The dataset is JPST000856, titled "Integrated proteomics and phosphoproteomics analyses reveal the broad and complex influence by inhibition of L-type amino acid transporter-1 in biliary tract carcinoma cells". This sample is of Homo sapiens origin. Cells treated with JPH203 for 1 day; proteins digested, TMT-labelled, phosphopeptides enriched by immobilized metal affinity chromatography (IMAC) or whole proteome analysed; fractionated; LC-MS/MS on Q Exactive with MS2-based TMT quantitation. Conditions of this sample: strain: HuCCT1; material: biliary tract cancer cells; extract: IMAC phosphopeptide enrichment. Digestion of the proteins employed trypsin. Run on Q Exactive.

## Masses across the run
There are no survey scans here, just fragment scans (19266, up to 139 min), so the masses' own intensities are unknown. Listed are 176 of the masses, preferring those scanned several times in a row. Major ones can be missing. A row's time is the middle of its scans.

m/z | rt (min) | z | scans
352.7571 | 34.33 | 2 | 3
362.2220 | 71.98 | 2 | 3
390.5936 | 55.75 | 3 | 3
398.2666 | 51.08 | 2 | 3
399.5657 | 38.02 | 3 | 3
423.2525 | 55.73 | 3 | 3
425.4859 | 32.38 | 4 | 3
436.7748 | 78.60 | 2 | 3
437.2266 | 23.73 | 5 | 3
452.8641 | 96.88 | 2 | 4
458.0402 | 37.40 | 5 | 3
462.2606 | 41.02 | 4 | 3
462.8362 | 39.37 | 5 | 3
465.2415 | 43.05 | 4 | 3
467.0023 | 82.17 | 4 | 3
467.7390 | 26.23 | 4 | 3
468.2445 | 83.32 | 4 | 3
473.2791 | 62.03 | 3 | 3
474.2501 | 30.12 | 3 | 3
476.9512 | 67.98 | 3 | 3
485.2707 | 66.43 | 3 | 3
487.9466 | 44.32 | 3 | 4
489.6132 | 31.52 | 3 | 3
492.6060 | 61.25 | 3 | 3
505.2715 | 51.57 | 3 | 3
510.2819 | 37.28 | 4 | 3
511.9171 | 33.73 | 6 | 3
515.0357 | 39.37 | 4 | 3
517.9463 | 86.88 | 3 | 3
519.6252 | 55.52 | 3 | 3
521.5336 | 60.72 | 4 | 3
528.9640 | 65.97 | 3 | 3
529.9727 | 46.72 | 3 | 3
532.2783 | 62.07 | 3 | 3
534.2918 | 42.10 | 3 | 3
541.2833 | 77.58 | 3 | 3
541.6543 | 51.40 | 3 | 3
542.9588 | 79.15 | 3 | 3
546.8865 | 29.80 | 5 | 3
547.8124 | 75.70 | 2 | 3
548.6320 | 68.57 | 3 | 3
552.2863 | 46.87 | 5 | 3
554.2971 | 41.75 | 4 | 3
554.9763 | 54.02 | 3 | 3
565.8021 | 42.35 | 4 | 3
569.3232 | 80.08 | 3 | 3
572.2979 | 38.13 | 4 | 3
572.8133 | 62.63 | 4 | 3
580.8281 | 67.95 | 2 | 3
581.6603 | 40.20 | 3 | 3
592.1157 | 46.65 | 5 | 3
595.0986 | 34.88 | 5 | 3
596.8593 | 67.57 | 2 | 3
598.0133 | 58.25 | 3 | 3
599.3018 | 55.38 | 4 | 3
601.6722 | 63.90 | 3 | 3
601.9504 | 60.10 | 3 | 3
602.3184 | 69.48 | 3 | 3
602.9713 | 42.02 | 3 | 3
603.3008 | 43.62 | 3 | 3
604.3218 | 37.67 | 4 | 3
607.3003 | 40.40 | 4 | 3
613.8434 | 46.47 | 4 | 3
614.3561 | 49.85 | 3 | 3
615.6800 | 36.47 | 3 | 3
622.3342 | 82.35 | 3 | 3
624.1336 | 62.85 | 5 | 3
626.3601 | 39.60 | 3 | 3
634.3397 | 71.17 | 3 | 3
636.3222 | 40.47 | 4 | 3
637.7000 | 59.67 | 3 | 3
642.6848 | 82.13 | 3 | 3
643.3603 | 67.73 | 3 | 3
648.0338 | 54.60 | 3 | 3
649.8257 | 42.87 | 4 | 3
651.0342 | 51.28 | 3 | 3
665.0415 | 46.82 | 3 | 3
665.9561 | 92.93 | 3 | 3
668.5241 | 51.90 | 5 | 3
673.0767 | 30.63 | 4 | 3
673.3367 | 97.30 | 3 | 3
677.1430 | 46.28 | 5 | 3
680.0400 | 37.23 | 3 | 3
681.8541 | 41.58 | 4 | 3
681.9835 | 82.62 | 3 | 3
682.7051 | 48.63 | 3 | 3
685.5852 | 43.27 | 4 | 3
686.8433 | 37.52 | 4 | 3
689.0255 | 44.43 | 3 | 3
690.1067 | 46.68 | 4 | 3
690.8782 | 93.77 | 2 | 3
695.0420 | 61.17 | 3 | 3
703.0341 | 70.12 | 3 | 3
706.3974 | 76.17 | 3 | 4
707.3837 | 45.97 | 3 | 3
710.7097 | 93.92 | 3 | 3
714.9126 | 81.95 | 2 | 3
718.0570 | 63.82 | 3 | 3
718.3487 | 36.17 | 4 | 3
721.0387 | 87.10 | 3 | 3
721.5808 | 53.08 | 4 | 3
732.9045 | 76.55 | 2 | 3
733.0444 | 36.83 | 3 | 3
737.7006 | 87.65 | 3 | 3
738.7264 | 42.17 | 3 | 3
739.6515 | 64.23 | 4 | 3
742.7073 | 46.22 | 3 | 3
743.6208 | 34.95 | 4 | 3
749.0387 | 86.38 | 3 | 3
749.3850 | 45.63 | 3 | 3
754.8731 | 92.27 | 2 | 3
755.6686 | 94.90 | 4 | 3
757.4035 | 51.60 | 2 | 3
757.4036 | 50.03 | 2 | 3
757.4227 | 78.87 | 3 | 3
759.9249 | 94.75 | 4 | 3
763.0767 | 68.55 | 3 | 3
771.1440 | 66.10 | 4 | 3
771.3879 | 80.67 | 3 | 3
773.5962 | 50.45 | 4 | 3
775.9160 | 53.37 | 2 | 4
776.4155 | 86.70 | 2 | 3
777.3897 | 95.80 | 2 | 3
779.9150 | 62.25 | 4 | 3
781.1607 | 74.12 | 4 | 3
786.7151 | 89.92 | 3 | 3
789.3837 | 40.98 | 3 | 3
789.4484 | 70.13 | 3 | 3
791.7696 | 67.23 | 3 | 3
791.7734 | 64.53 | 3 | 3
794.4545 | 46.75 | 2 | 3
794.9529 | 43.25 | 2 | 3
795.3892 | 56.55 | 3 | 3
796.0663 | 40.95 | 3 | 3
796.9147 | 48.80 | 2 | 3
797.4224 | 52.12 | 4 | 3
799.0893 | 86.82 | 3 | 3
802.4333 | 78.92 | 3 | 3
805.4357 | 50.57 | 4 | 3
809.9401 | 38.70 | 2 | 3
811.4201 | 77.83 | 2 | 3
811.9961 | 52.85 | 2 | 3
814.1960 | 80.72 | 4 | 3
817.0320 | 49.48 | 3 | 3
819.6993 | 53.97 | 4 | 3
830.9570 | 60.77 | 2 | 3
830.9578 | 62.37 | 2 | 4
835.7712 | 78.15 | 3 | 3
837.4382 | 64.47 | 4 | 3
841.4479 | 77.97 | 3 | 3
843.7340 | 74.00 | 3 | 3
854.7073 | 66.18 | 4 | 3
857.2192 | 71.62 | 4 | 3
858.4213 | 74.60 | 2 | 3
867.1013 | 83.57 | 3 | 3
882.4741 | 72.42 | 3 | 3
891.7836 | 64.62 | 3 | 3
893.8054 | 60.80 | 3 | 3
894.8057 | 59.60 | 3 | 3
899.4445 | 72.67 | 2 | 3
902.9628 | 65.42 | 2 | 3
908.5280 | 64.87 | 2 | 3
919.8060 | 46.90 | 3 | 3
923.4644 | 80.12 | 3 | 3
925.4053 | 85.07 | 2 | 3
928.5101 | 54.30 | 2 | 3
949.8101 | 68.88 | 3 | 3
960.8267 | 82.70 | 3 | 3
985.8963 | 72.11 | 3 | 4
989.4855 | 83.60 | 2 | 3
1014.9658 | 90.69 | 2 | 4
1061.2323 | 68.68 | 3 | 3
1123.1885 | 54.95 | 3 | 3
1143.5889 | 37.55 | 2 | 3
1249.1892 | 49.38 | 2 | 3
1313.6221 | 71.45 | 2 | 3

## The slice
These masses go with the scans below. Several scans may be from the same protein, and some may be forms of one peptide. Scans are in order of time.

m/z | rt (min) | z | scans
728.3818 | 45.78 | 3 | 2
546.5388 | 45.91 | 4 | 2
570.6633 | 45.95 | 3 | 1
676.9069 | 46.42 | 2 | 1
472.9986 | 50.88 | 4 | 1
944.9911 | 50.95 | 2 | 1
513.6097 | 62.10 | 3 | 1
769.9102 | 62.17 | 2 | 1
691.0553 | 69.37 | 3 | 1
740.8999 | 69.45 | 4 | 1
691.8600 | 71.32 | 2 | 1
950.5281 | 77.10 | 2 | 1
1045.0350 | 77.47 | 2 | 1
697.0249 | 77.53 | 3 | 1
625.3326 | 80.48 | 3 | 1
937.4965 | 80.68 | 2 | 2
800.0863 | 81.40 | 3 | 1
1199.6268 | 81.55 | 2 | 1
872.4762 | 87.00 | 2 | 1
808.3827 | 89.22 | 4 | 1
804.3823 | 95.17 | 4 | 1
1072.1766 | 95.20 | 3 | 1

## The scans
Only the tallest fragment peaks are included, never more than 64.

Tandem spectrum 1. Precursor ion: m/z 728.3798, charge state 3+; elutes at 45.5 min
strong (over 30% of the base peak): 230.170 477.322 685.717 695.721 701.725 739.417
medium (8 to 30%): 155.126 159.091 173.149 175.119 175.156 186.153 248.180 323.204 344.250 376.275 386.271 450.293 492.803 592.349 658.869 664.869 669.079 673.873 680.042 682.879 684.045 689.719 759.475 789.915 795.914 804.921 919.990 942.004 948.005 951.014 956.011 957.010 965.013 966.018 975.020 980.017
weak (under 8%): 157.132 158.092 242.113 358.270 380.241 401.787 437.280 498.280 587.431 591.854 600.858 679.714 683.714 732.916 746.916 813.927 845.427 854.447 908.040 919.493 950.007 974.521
Candidate: [TMT6plex]-RK[TMT6plex]SS[Phospho]TSGSDFDTK[TMT6plex]
Confidence: 65%
Not ruled out: [TMT6plex]-RK[TMT6plex]S[Phospho]STSGSDFDTK[TMT6plex], 20%; [TMT6plex]-RK[TMT6plex]SSTSGS[Phospho]DFDTK[TMT6plex], 5%
Protein: Transcriptional regulator ATRX (ATRX, P46100)
Annotation (first sequence):
m/z 376.275: y1
m/z 477.322: y2
m/z 592.349: y3
m/z 739.417: y4
m/z 854.447: y5
m/z 386.271: b1
m/z 450.293: b4-H3PO4++
m/z 673.873: b9-H3PO4++
m/z 804.921: b11-H3PO4++
m/z 695.721: parent-H3PO4+++
m/z 230.170: tag ion

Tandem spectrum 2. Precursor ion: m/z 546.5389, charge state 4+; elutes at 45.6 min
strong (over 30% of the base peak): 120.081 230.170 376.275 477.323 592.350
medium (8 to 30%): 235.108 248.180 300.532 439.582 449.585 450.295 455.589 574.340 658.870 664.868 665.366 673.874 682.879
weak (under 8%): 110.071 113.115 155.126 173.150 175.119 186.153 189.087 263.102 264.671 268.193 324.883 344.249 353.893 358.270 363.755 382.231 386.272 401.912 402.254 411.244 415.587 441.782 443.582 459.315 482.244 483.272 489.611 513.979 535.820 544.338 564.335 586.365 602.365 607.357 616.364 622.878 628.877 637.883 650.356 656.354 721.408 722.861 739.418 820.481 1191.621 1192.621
Candidate: [TMT6plex]-RK[TMT6plex]SS[Phospho]TSGSDFDTK[TMT6plex]
Confidence: 55%
Not ruled out: [TMT6plex]-RK[TMT6plex]S[Phospho]STSGSDFDTK[TMT6plex], 35%
Protein: Transcriptional regulator ATRX (ATRX, P46100)
Annotation (first sequence):
m/z 376.275: y1
m/z 477.323: y2
m/z 592.350: y3
m/z 739.418: y4
m/z 386.272: b1
m/z 722.861: b9++
m/z 482.244: b9+++
m/z 459.315: y2-H2O
m/z 574.340: y3-H2O
m/z 721.408: y4-H2O
m/z 363.755: b2-NH3++
m/z 450.295: b4-H3PO4++
m/z 544.338: b6-H3PO4++
m/z 616.364: b8-H3PO4++
m/z 673.874: b9-H3PO4++
m/z 189.087: internal TS
m/z 235.108: internal DF-CO
m/z 263.102: internal DF
m/z 120.081: immonium F
m/z 230.170: tag ion

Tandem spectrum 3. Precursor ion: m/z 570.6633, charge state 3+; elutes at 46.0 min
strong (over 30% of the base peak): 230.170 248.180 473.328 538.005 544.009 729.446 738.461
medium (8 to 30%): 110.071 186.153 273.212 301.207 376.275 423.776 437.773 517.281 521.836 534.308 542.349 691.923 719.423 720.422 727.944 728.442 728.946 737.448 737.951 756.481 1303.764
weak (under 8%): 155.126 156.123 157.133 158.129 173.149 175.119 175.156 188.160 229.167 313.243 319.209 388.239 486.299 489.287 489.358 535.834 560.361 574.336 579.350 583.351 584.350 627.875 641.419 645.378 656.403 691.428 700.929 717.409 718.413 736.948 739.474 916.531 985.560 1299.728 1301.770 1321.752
Candidate: [TMT6plex]-ASEK[TMT6plex]PVS[Phospho]PK[TMT6plex]
Confidence: 99%
Protein: Rho guanine nucleotide exchange factor 7 (ARHGEF7, Q14155)
Annotation:
m/z 376.275: y1
m/z 473.328: y2
m/z 301.207: b1
m/z 388.239: b2
m/z 517.281: b3
m/z 437.773: b4++
m/z 486.299: b5++
m/z 535.834: b6++
m/z 542.349: y3-H3PO4
m/z 641.419: y4-H3PO4
m/z 656.403: y8-H3PO4++
m/z 273.212: a1
m/z 489.287: a3
m/z 538.005: parent-H3PO4+++
m/z 574.336: internal SEK[TMT6plex]
m/z 230.170: tag ion

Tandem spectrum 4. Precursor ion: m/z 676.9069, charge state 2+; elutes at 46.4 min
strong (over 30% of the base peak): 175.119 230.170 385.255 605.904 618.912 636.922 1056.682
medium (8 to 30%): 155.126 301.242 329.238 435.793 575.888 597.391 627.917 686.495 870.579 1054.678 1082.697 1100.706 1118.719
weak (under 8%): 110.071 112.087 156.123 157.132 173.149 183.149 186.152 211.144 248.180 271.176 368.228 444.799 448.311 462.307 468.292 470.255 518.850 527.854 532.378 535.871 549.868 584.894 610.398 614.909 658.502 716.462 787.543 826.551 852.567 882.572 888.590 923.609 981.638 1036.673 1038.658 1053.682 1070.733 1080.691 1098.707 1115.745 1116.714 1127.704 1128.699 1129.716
Candidate: [TMT6plex]-VK[TMT6plex]TT[Phospho]PLR
Confidence: 99%
Protein: Transcriptional regulator ATRX (ATRX, P46100)
Annotation:
m/z 175.119: y1
m/z 385.255: y3
m/z 329.238: b1
m/z 686.495: b2
m/z 787.543: b3
m/z 271.176: y2-NH3
m/z 368.228: y3-NH3
m/z 468.292: y4-H3PO4
m/z 870.579: b4-H3PO4
m/z 435.793: b4-H3PO4++
m/z 301.242: a1
m/z 658.502: a2
m/z 627.917: parent-H3PO4++
m/z 112.087: immonium R-NH3
m/z 230.170: tag ion

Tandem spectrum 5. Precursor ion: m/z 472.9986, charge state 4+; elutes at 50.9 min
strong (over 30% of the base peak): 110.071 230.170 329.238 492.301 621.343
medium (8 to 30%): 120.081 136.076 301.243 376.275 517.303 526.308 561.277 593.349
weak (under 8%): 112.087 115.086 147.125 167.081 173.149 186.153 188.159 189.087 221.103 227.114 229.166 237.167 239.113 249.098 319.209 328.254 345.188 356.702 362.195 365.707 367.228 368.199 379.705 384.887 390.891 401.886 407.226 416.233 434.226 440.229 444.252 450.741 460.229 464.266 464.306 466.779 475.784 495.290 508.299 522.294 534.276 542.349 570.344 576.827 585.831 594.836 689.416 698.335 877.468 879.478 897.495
Candidate: [TMT6plex]-VYEHTSRFS[Phospho]PK[TMT6plex]
Confidence: 90%
Protein: Transcriptional regulator ATRX (ATRX, P46100)
Annotation:
m/z 376.275: y1
m/z 237.167: y2++
m/z 329.238: b1
m/z 492.301: b2
m/z 621.343: b3
m/z 379.705: b4++
m/z 368.199: b7+++
m/z 542.349: y3-H3PO4
m/z 689.416: y4-H3PO4
m/z 466.779: y6-H3PO4++
m/z 517.303: y7-H3PO4++
m/z 585.831: y8-H3PO4++
m/z 301.243: a1
m/z 464.306: a2
m/z 593.349: a3
m/z 189.087: internal TS
m/z 221.103: internal HT-H2O
m/z 239.113: internal HT
m/z 345.188: internal TSR
m/z 110.071: immonium H
m/z 112.087: immonium R-NH3
m/z 120.081: immonium F
m/z 136.076: immonium Y
m/z 230.170: tag ion

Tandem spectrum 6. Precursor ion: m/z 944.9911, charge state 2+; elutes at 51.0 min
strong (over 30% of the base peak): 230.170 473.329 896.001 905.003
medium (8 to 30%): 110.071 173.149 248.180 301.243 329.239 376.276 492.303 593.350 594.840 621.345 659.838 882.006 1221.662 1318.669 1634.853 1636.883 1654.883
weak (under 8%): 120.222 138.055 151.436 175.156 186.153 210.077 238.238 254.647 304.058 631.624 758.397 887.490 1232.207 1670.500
The same neutral mass as scan 5, at another charge and at about the same time. Recurring here: that scan's b1, b2, b3 and y1.
Candidate: [TMT6plex]-VYEHTSRFS[Phospho]PK[TMT6plex]
Confidence: 80%
Not ruled out: [TMT6plex]-VYEHTS[Phospho]RFSPK[TMT6plex], 15%; [TMT6plex]-VYEHT[Phospho]SRFSPK[TMT6plex], 5%
Protein: Transcriptional regulator ATRX (ATRX, P46100)
Annotation (first sequence):
m/z 376.276: y1
m/z 473.329: y2
m/z 329.239: b1
m/z 492.303: b2
m/z 621.345: b3
m/z 758.397: b4
m/z 1318.669: b9-H3PO4
m/z 659.838: b9-H3PO4++
m/z 301.243: a1
m/z 593.350: a3
m/z 896.001: parent-H3PO4++
m/z 110.071: immonium H
m/z 230.170: tag ion

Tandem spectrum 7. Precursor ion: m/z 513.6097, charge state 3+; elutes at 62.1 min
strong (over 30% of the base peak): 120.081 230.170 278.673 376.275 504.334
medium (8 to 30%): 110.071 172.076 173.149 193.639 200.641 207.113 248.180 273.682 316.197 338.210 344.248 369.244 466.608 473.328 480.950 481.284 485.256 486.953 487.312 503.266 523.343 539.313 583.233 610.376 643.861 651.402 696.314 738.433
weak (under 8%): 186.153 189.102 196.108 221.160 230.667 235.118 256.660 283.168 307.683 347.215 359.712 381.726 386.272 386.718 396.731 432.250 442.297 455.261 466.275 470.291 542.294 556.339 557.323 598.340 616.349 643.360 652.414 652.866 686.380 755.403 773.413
Candidate: [TMT6plex]-RTS[Phospho]FSFQK[TMT6plex]
Confidence: 75%
Not ruled out: [TMT6plex]-RT[Phospho]SFSFQK[TMT6plex], 25%
Protein: Target of rapamycin complex 2 subunit MAPKAP1 (MAPKAP1, Q9BPZ7)
Annotation (first sequence):
m/z 376.275: y1
m/z 504.334: y2
m/z 651.402: y3
m/z 738.433: y4
m/z 386.272: b1
m/z 193.639: b1++
m/z 470.291: b2-NH3
m/z 556.339: b3-H3PO4
m/z 278.673: b3-H3PO4++
m/z 480.950: parent-H3PO4+++
m/z 120.081: immonium F
m/z 230.170: tag ion
m/z 481.284: parent-H3PO4+++ M+1

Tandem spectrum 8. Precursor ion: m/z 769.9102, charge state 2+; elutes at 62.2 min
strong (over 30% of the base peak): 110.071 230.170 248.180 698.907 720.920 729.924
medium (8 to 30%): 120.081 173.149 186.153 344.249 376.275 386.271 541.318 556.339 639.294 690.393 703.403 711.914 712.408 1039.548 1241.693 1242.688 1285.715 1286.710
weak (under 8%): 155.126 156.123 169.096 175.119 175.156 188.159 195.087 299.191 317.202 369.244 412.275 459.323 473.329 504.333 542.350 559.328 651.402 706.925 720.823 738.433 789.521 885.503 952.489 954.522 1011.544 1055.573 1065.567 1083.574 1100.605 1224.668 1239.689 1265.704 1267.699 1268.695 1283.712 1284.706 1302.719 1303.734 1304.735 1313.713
Candidate: [TMT6plex]-RTS[Phospho]FSFQK[TMT6plex]
Confidence: 90%
Not ruled out: [TMT6plex]-RT[Phospho]SFSFQK[TMT6plex], 10%
Protein: Target of rapamycin complex 2 subunit MAPKAP1 (MAPKAP1, Q9BPZ7)
Annotation (first sequence):
m/z 376.275: y1
m/z 504.333: y2
m/z 651.402: y3
m/z 738.433: y4
m/z 885.503: y5
m/z 386.271: b1
m/z 954.522: y6-H3PO4
m/z 1055.573: y7-H3PO4
m/z 556.339: b3-H3PO4
m/z 703.403: b4-H3PO4
m/z 1065.567: b7-H3PO4
m/z 459.323: a2
m/z 720.920: parent-H3PO4++
m/z 120.081: immonium F
m/z 230.170: tag ion

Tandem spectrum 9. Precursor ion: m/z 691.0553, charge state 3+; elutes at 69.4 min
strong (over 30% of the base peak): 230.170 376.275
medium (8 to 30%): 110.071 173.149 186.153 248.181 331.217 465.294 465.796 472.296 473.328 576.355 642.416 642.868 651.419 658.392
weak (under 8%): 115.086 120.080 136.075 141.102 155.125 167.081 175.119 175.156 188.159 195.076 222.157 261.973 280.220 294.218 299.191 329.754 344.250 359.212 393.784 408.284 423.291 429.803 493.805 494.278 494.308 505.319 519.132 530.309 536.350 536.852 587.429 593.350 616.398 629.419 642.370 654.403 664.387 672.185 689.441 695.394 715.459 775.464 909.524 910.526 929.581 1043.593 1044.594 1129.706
Candidate: [TMT6plex]-K[TMT6plex]VQDGLS[Phospho]DIAEK[TMT6plex] with an M+1 precursor
Confidence: 99%
Protein: Transcriptional regulator ATRX (ATRX, P46100)
Annotation:
m/z 376.275: y1
m/z 505.319: y2
m/z 576.355: y3
m/z 689.441: y4
m/z 587.429: b1
m/z 294.218: b1++
m/z 929.581: b4
m/z 465.294: b4++
m/z 493.805: b5++
m/z 1043.593: y8-H3PO4
m/z 642.370: b8-H3PO4++
m/z 230.170: tag ion
m/z 465.796: b4++ M+1
m/z 494.308: b5++ M+1
m/z 642.868: b8-H3PO4++ M+1
m/z 1044.594: y8-H3PO4 M+1

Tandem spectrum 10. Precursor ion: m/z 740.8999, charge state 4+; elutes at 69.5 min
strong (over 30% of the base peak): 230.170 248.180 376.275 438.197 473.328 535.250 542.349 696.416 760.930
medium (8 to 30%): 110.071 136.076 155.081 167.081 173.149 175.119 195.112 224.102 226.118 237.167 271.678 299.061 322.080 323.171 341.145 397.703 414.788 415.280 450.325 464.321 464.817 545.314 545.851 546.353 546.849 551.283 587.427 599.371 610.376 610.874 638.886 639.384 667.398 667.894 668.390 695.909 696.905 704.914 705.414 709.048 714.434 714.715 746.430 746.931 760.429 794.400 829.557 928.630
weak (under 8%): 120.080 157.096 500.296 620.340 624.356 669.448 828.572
Candidate: IILTGTPLQNNLIEYHC[Carbamidomethyl]MVNFIK[TMT6plex]
Confidence: 30%
Not ruled out: [TMT6plex]-K[TMT6plex]AGLSEEDDSLVDVYYREGK[TMT6plex], 5%
Protein: Transcriptional regulator ATRX (ATRX, P46100), if the peptide is right
Annotation (first sequence):
m/z 376.275: y1
m/z 599.371: b6
m/z 696.416: b7
m/z 110.071: immonium H
m/z 120.080: immonium F
m/z 136.076: immonium Y
m/z 230.170: tag ion

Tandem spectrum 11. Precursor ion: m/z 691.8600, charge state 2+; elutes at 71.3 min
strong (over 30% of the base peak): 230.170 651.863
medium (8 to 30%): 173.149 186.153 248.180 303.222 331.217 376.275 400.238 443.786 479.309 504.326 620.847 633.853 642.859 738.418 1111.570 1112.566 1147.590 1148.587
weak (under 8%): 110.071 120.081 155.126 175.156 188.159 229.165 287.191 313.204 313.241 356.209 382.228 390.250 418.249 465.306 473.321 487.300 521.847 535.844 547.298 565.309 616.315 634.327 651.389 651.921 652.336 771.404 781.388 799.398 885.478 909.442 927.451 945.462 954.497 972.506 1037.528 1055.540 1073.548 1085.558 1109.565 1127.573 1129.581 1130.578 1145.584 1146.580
Candidate: [TMT6plex]-TSFS[Phospho]FQK[TMT6plex]
Confidence: 95%
Protein: Target of rapamycin complex 2 subunit MAPKAP1 (MAPKAP1, Q9BPZ7)
Annotation:
m/z 376.275: y1
m/z 331.217: b1
m/z 418.249: b2
m/z 400.238: b2-H2O
m/z 303.222: a1
m/z 390.250: a2
m/z 120.081: immonium F
m/z 230.170: tag ion

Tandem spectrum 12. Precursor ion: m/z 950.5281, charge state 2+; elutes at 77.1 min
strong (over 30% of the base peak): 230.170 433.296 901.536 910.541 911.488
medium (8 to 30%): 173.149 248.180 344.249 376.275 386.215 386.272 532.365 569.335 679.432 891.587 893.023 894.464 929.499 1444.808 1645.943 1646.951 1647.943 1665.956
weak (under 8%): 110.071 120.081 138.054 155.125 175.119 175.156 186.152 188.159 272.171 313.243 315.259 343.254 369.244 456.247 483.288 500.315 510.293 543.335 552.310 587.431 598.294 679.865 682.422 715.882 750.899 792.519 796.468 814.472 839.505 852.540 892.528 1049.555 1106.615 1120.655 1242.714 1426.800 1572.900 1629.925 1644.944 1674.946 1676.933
Candidate: [TMT6plex]-RNS[Phospho]LGGDVLFVGK[TMT6plex]
Confidence: 99%
Protein: 5'-3' exoribonuclease 2 (XRN2, Q9H0D6)
Annotation:
m/z 376.275: y1
m/z 433.296: y2
m/z 532.365: y3
m/z 679.432: y4
m/z 792.519: y5
m/z 891.587: y6
m/z 1120.655: y9
m/z 386.272: b1
m/z 500.315: b2
m/z 483.288: b2-NH3
m/z 569.335: b3-H3PO4
m/z 682.422: b4-H3PO4
m/z 796.468: b6-H3PO4
m/z 911.488: b7-H3PO4
m/z 456.247: b7-H3PO4++
m/z 1426.800: b12-H3PO4
m/z 901.536: parent-H3PO4++
m/z 120.081: immonium F
m/z 230.170: tag ion

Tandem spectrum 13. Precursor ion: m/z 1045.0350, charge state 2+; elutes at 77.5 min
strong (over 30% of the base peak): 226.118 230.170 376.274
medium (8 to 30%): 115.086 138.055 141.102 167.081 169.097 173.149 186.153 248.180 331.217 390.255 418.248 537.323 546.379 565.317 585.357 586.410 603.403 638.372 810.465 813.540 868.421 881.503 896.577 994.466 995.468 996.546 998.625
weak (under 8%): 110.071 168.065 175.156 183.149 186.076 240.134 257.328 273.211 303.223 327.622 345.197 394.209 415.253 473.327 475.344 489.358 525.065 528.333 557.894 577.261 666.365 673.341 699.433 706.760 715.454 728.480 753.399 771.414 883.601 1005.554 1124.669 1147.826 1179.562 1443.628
Candidate: [TMT6plex]-TSFTSDGS[Phospho]PSPLGGIK[TMT6plex]
Confidence: 60%
Not ruled out: [TMT6plex]-TSFTSDGSPS[Phospho]PLGGIK[TMT6plex], 35%
Protein: 5'-3' exoribonuclease 2 (XRN2, Q9H0D6)
Annotation (first sequence):
m/z 376.274: y1
m/z 489.358: y2
m/z 546.379: y3
m/z 603.403: y4
m/z 813.540: y6
m/z 331.217: b1
m/z 418.248: b2
m/z 565.317: b3
m/z 666.365: b4
m/z 753.399: b5
m/z 868.421: b6
m/z 994.466: b8-H3PO4
m/z 303.223: a1
m/z 390.255: a2
m/z 537.323: a3
m/z 638.372: a4
m/z 230.170: tag ion
m/z 995.468: b8-H3PO4 M+1

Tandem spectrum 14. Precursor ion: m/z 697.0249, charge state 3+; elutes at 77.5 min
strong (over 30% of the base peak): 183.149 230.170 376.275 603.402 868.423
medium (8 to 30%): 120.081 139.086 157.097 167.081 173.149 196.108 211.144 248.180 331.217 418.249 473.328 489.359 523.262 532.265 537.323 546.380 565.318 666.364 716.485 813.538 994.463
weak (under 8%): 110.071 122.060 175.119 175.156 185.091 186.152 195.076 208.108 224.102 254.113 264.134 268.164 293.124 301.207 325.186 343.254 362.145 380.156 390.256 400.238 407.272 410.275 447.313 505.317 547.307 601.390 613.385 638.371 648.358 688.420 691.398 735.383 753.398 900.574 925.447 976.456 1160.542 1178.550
Candidate: [TMT6plex]-TSFTSDGS[Phospho]PSPLGGIK[TMT6plex]
Confidence: 95%
Protein: 5'-3' exoribonuclease 2 (XRN2, Q9H0D6)
Annotation:
m/z 376.275: y1
m/z 489.359: y2
m/z 546.380: y3
m/z 603.402: y4
m/z 716.485: y5
m/z 813.538: y6
m/z 407.272: y6++
m/z 900.574: y7
m/z 331.217: b1
m/z 418.249: b2
m/z 565.318: b3
m/z 666.364: b4
m/z 753.398: b5
m/z 868.423: b6
m/z 925.447: b7
m/z 400.238: b2-H2O
m/z 547.307: b3-H2O
m/z 648.358: b4-H2O
m/z 735.383: b5-H2O
m/z 994.463: b8-H3PO4
m/z 1178.550: b10-H3PO4
m/z 390.256: a2
m/z 537.323: a3
m/z 638.371: a4
m/z 157.097: internal PS-CO
m/z 167.081: internal PS-H2O
m/z 183.149: internal PL-CO
m/z 185.091: internal PS
m/z 211.144: internal PL
m/z 268.164: internal PLG
m/z 325.186: internal PLGG
m/z 120.081: immonium F
m/z 230.170: tag ion

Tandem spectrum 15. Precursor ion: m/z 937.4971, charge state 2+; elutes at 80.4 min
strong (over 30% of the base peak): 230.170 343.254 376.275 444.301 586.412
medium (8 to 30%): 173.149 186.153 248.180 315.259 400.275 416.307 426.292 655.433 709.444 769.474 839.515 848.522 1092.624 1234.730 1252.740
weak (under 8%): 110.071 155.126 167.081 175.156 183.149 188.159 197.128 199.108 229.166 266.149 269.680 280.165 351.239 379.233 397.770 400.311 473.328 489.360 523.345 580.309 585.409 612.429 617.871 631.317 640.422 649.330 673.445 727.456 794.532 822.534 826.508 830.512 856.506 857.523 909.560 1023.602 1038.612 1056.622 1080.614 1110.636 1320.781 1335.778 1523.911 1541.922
Candidate: [TMT6plex]-LTPVS[Phospho]LSNS[Phospho]PIK[TMT6plex]
Confidence: 70%
Not ruled out: [TMT6plex]-LT[Phospho]PVSLSNS[Phospho]PIK[TMT6plex], 15%; [TMT6plex]-LTPVSLS[Phospho]NS[Phospho]PIK[TMT6plex], 10%
Protein: Transcriptional regulator ATRX (ATRX, P46100)
Annotation (first sequence):
m/z 376.275: y1
m/z 489.360: y2
m/z 586.412: y3
m/z 343.254: b1
m/z 444.301: b2
m/z 640.422: b4
m/z 655.433: y4-H3PO4
m/z 769.474: y5-H3PO4
m/z 856.506: y6-H3PO4
m/z 426.292: b2-H2O
m/z 523.345: b3-H2O
m/z 709.444: b5-H3PO4
m/z 822.534: b6-H3PO4
m/z 909.560: b7-H3PO4
m/z 1023.602: b8-H3PO4
m/z 315.259: a1
m/z 416.307: a2
m/z 612.429: a4
m/z 197.128: internal PV
m/z 199.108: internal TP
m/z 230.170: tag ion

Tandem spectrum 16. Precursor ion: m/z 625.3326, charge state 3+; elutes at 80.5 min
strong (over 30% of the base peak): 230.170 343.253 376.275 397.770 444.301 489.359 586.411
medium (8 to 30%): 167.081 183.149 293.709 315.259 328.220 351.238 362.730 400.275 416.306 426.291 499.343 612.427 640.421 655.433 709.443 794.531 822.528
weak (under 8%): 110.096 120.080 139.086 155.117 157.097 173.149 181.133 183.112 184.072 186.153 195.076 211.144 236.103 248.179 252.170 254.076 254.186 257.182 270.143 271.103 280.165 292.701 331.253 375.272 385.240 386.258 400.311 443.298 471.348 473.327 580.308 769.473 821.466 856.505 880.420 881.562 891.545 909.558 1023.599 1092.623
Candidate: [TMT6plex]-LTPVS[Phospho]LSNS[Phospho]PIK[TMT6plex]
Confidence: 98%
Protein: Transcriptional regulator ATRX (ATRX, P46100)
Annotation:
m/z 376.275: y1
m/z 489.359: y2
m/z 586.411: y3
m/z 293.709: y3++
m/z 343.253: b1
m/z 444.301: b2
m/z 640.421: b4
m/z 471.348: y2-H2O
m/z 655.433: y4-H3PO4
m/z 328.220: y4-H3PO4++
m/z 769.473: y5-H3PO4
m/z 385.240: y5-H3PO4++
m/z 856.505: y6-H3PO4
m/z 426.291: b2-H2O
m/z 709.443: b5-H3PO4
m/z 822.528: b6-H3PO4
m/z 909.558: b7-H3PO4
m/z 1023.599: b8-H3PO4
m/z 315.259: a1
m/z 416.306: a2
m/z 612.427: a4
m/z 183.149: internal PI-CO
m/z 211.144: internal PI
m/z 230.170: tag ion

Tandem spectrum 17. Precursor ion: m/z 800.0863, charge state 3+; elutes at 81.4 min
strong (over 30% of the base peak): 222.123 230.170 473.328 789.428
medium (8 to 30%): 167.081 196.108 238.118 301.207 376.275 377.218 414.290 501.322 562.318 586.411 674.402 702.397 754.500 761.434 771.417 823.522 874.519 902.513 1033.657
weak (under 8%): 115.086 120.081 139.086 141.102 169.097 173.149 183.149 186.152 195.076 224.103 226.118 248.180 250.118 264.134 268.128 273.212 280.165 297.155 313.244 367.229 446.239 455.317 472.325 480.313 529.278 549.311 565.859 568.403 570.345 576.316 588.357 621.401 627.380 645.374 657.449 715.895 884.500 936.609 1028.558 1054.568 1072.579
Candidate: [TMT6plex]-ALSSGGSITS[Phospho]PPLS[Phospho]PALPK[TMT6plex]
Confidence: 85%
Not ruled out: [TMT6plex]-ALSSGGSIT[Phospho]SPPLS[Phospho]PALPK[TMT6plex], 10%
Protein: GRB10-interacting GYF protein 2 (GIGYF2, Q6Y7W6)
Annotation (first sequence):
m/z 376.275: y1
m/z 473.328: y2
m/z 586.411: y3
m/z 657.449: y4
m/z 754.500: y5
m/z 301.207: b1
m/z 414.290: b2
m/z 501.322: b3
m/z 588.357: b4
m/z 645.374: b5
m/z 702.397: b6
m/z 789.428: b7
m/z 902.513: b8
m/z 455.317: y2-H2O
m/z 568.403: y3-H2O
m/z 823.522: y6-H3PO4
m/z 936.609: y7-H3PO4
m/z 1033.657: y8-H3PO4
m/z 565.859: y9-H3PO4++
m/z 570.345: b4-H2O
m/z 771.417: b7-H2O
m/z 884.500: b8-H2O
m/z 1072.579: b10-H3PO4
m/z 273.212: a1
m/z 674.402: a6
m/z 761.434: a7
m/z 874.519: a8
m/z 141.102: internal PA-CO
m/z 169.097: internal PA
m/z 230.170: tag ion

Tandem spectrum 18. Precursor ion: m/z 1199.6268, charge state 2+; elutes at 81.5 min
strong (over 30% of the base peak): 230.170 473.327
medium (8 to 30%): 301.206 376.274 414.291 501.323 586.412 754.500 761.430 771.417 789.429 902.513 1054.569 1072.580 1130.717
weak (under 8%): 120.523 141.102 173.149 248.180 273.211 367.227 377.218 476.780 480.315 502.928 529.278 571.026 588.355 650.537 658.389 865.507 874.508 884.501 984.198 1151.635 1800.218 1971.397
Same neutral mass as scan 17, at another charge and at about the same time. Recurring here: scan 17's b3, b4, b7, b8, y1, y2, y3 and y5.
Candidate: [TMT6plex]-ALSSGGSITS[Phospho]PPLS[Phospho]PALPK[TMT6plex]
Confidence: 85%
Not ruled out: [TMT6plex]-ALSSGGSIT[Phospho]SPPLS[Phospho]PALPK[TMT6plex], 10%
Protein: GRB10-interacting GYF protein 2 (GIGYF2, Q6Y7W6)
Annotation (first sequence):
m/z 376.274: y1
m/z 473.327: y2
m/z 586.412: y3
m/z 754.500: y5
m/z 301.206: b1
m/z 414.291: b2
m/z 501.323: b3
m/z 588.355: b4
m/z 789.429: b7
m/z 902.513: b8
m/z 1130.717: y9-H3PO4
m/z 771.417: b7-H2O
m/z 884.501: b8-H2O
m/z 1072.580: b10-H3PO4
m/z 273.211: a1
m/z 761.430: a7
m/z 230.170: tag ion

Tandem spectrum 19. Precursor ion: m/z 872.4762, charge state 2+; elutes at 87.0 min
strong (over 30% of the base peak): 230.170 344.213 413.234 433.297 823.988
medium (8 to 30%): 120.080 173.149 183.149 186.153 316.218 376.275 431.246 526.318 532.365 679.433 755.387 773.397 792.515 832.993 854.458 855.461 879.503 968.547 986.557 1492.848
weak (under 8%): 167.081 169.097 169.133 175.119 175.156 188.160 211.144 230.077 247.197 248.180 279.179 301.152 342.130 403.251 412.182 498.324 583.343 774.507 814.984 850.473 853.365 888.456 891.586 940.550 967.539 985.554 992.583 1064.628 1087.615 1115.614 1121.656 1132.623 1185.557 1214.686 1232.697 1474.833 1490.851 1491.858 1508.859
Against scan 12, this peptide measures about 156.10 Da lighter. Recurring here: scan 12's y1, y2, y3, y4, y5 and y6. Moved by the same mass: that scan's b2 to 344.213 (b1 here).
Candidate: [TMT6plex]-NS[Phospho]LGGDVLFVGK[TMT6plex]
Confidence: 99%
Protein: 5'-3' exoribonuclease 2 (XRN2, Q9H0D6)
Annotation:
m/z 376.275: y1
m/z 433.297: y2
m/z 532.365: y3
m/z 679.433: y4
m/z 792.515: y5
m/z 891.586: y6
m/z 344.213: b1
m/z 853.365: b6
m/z 413.234: b2-H3PO4
m/z 526.318: b3-H3PO4
m/z 583.343: b4-H3PO4
m/z 755.387: b6-H3PO4
m/z 854.458: b7-H3PO4
m/z 967.539: b8-H3PO4
m/z 316.218: a1
m/z 230.077: internal GGD
m/z 120.080: immonium F
m/z 230.170: tag ion

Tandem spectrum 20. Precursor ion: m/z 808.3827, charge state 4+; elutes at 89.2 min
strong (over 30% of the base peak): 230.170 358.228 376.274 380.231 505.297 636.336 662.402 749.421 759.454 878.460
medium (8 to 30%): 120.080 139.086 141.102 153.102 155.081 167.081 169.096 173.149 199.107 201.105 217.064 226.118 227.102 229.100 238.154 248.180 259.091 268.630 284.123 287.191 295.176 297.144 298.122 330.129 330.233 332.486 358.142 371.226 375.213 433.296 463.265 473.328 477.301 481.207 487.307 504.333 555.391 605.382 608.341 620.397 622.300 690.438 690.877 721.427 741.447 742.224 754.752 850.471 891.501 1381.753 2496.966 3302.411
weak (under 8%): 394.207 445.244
Candidate: [TMT6plex]-GAFMLEPEGM[Oxidation]SPMEPAGVS[Phospho]PMPGTQK[TMT6plex]
Confidence: 60%
Not ruled out: [TMT6plex]-GAFMLEPEGMS[Phospho]PMEPAGVSPM[Oxidation]PGTQK[TMT6plex], 10%; [TMT6plex]-GAFMLEPEGM[Oxidation]S[Phospho]PMEPAGVSPMPGTQK[TMT6plex], 10%; [TMT6plex]-GAFMLEPEGMS[Phospho]PM[Oxidation]EPAGVSPMPGTQK[TMT6plex], 5%
Protein: Condensin-2 complex subunit H2 (NCAPH2, Q6IBW4)
Annotation (first sequence):
m/z 376.274: y1
m/z 504.333: y2
m/z 605.382: y3
m/z 662.402: y4
m/z 759.454: y5
m/z 380.231: y5++
m/z 287.191: b1
m/z 358.228: b2
m/z 505.297: b3
m/z 636.336: b4
m/z 749.421: b5
m/z 878.460: b6
m/z 487.307: y2-NH3
m/z 741.447: y5-H2O
m/z 371.226: y5-H2O++
m/z 690.877: y12-H3PO4++
m/z 330.233: a2
m/z 477.301: a3
m/z 608.341: a4
m/z 721.427: a5
m/z 850.471: a6
m/z 141.102: internal PA-CO
m/z 155.081: internal PG
m/z 169.096: internal PA
m/z 199.107: internal EP-CO
m/z 201.105: internal PM-CO
m/z 226.118: internal PAG
m/z 227.102: internal EP
m/z 229.100: internal PM
m/z 284.123: internal PEG
m/z 358.142: internal PME
m/z 120.080: immonium F
m/z 230.170: tag ion

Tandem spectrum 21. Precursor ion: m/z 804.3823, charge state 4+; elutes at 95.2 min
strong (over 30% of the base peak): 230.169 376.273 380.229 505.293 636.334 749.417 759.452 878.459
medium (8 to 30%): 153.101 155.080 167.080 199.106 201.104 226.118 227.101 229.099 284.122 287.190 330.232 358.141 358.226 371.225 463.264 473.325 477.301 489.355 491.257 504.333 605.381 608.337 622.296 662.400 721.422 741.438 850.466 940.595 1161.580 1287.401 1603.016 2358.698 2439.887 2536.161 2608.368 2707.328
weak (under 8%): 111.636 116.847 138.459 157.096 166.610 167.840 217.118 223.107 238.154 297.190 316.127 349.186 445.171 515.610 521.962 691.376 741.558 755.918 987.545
Candidate: [TMT6plex]-GAFMLEPEGMS[Phospho]PMEPAGVSPMPGTQK[TMT6plex]
Confidence: 65%
Not ruled out: [TMT6plex]-GAFMLEPEGMSPMEPAGVS[Phospho]PMPGTQK[TMT6plex], 35%
Protein: Condensin-2 complex subunit H2 (NCAPH2, Q6IBW4)
Annotation (first sequence):
m/z 376.273: y1
m/z 504.333: y2
m/z 605.381: y3
m/z 662.400: y4
m/z 759.452: y5
m/z 380.229: y5++
m/z 987.545: y7
m/z 287.190: b1
m/z 358.226: b2
m/z 505.293: b3
m/z 636.334: b4
m/z 749.417: b5
m/z 878.459: b6
m/z 1161.580: b9
m/z 741.438: y5-H2O
m/z 371.225: y5-H2O++
m/z 330.232: a2
m/z 477.301: a3
m/z 608.337: a4
m/z 721.422: a5
m/z 850.466: a6
m/z 155.080: internal PG
m/z 157.096: internal GV
m/z 199.106: internal EP-CO
m/z 201.104: internal PM-CO
m/z 226.118: internal PAG
m/z 227.101: internal EP
m/z 229.099: internal PM
m/z 284.122: internal PEG
m/z 358.141: internal PME
m/z 230.169: tag ion

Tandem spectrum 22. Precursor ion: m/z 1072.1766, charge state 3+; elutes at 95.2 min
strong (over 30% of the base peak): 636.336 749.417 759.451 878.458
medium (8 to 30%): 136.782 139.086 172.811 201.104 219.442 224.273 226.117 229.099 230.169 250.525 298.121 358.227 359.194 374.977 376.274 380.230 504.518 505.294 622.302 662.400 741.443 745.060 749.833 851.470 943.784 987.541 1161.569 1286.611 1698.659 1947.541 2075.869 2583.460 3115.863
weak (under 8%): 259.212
Candidate: [TMT6plex]-GAFMLEPEGMSPMEPAGVS[Phospho]PMPGTQK[TMT6plex]
Confidence: 50%
Not ruled out: [TMT6plex]-GAFMLEPEGMS[Phospho]PMEPAGVSPMPGTQK[TMT6plex], 40%
Protein: Condensin-2 complex subunit H2 (NCAPH2, Q6IBW4)
Annotation (first sequence):
m/z 376.274: y1
m/z 662.400: y4
m/z 759.451: y5
m/z 380.230: y5++
m/z 987.541: y7
m/z 358.227: b2
m/z 505.294: b3
m/z 636.336: b4
m/z 749.417: b5
m/z 878.458: b6
m/z 1161.569: b9
m/z 741.443: y5-H2O
m/z 201.104: internal PM-CO
m/z 226.117: internal PAG
m/z 229.099: internal PM
m/z 230.169: tag ion

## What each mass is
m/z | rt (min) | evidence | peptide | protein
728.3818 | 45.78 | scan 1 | [TMT6plex]-RK[TMT6plex]SS[Phospho]TSGSDFDTK[TMT6plex] (site uncertain) | ATRX
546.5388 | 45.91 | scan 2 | [TMT6plex]-RK[TMT6plex]SS[Phospho]TSGSDFDTK[TMT6plex] (site uncertain) | ATRX
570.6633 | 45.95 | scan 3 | [TMT6plex]-ASEK[TMT6plex]PVS[Phospho]PK[TMT6plex] | ARHGEF7
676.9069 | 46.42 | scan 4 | [TMT6plex]-VK[TMT6plex]TT[Phospho]PLR | ATRX
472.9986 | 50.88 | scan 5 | [TMT6plex]-VYEHTSRFS[Phospho]PK[TMT6plex] | ATRX
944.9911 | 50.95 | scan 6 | [TMT6plex]-VYEHTSRFS[Phospho]PK[TMT6plex] (site uncertain) | ATRX
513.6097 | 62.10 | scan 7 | [TMT6plex]-RTS[Phospho]FSFQK[TMT6plex] (site uncertain) | MAPKAP1
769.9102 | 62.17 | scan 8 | [TMT6plex]-RTS[Phospho]FSFQK[TMT6plex] (site uncertain) | MAPKAP1
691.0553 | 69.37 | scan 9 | [TMT6plex]-K[TMT6plex]VQDGLS[Phospho]DIAEK[TMT6plex] with an M+1 precursor | ATRX
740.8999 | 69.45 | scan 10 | IILTGTPLQNNLIEYHC[Carbamidomethyl]MVNFIK[TMT6plex] (only a guess) | ATRX, if the peptide is right
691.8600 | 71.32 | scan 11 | [TMT6plex]-TSFS[Phospho]FQK[TMT6plex] | MAPKAP1
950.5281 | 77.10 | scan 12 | [TMT6plex]-RNS[Phospho]LGGDVLFVGK[TMT6plex] | XRN2
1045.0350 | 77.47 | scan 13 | [TMT6plex]-TSFTSDGS[Phospho]PSPLGGIK[TMT6plex] (site uncertain) | XRN2
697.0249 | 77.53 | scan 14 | [TMT6plex]-TSFTSDGS[Phospho]PSPLGGIK[TMT6plex] | XRN2
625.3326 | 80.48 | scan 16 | [TMT6plex]-LTPVS[Phospho]LSNS[Phospho]PIK[TMT6plex] | ATRX
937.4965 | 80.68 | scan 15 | [TMT6plex]-LTPVS[Phospho]LSNS[Phospho]PIK[TMT6plex] (site uncertain) | ATRX
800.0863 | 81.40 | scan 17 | [TMT6plex]-ALSSGGSITS[Phospho]PPLS[Phospho]PALPK[TMT6plex] (site uncertain) | GIGYF2
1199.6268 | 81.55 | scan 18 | [TMT6plex]-ALSSGGSITS[Phospho]PPLS[Phospho]PALPK[TMT6plex] (site uncertain) | GIGYF2
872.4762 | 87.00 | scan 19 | [TMT6plex]-NS[Phospho]LGGDVLFVGK[TMT6plex] | XRN2
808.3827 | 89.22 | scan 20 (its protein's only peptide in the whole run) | [TMT6plex]-GAFMLEPEGM[Oxidation]SPMEPAGVS[Phospho]PMPGTQK[TMT6plex] (site uncertain) | NCAPH2 (rests on one peptide)
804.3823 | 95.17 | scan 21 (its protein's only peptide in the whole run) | [TMT6plex]-GAFMLEPEGMS[Phospho]PMEPAGVSPMPGTQK[TMT6plex] (site uncertain) | NCAPH2 (rests on one peptide)
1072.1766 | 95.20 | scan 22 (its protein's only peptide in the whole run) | [TMT6plex]-GAFMLEPEGMSPMEPAGVS[Phospho]PMPGTQK[TMT6plex] (site uncertain) | NCAPH2 (rests on one peptide)

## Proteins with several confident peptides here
- Scans 1, 2, 4, 5, 6, 9, 15 and 16: 5 peptides of Transcriptional regulator ATRX (ATRX, P46100). These scans cover residues 308-318, 590-601, 659-665, 781-793 and 956-967 of its 2492 residues. Scan 10 may belong here too.
- Scans 7, 8 and 11: 2 peptides of Target of rapamycin complex 2 subunit MAPKAP1 (MAPKAP1, Q9BPZ7). These scans cover residues 508-515 of its 522 residues.
- Scans 12, 13, 14 and 19: 3 peptides of 5'-3' exoribonuclease 2 (XRN2, Q9H0D6). These scans cover residues 478-493 and 676-688 of its 950 residues.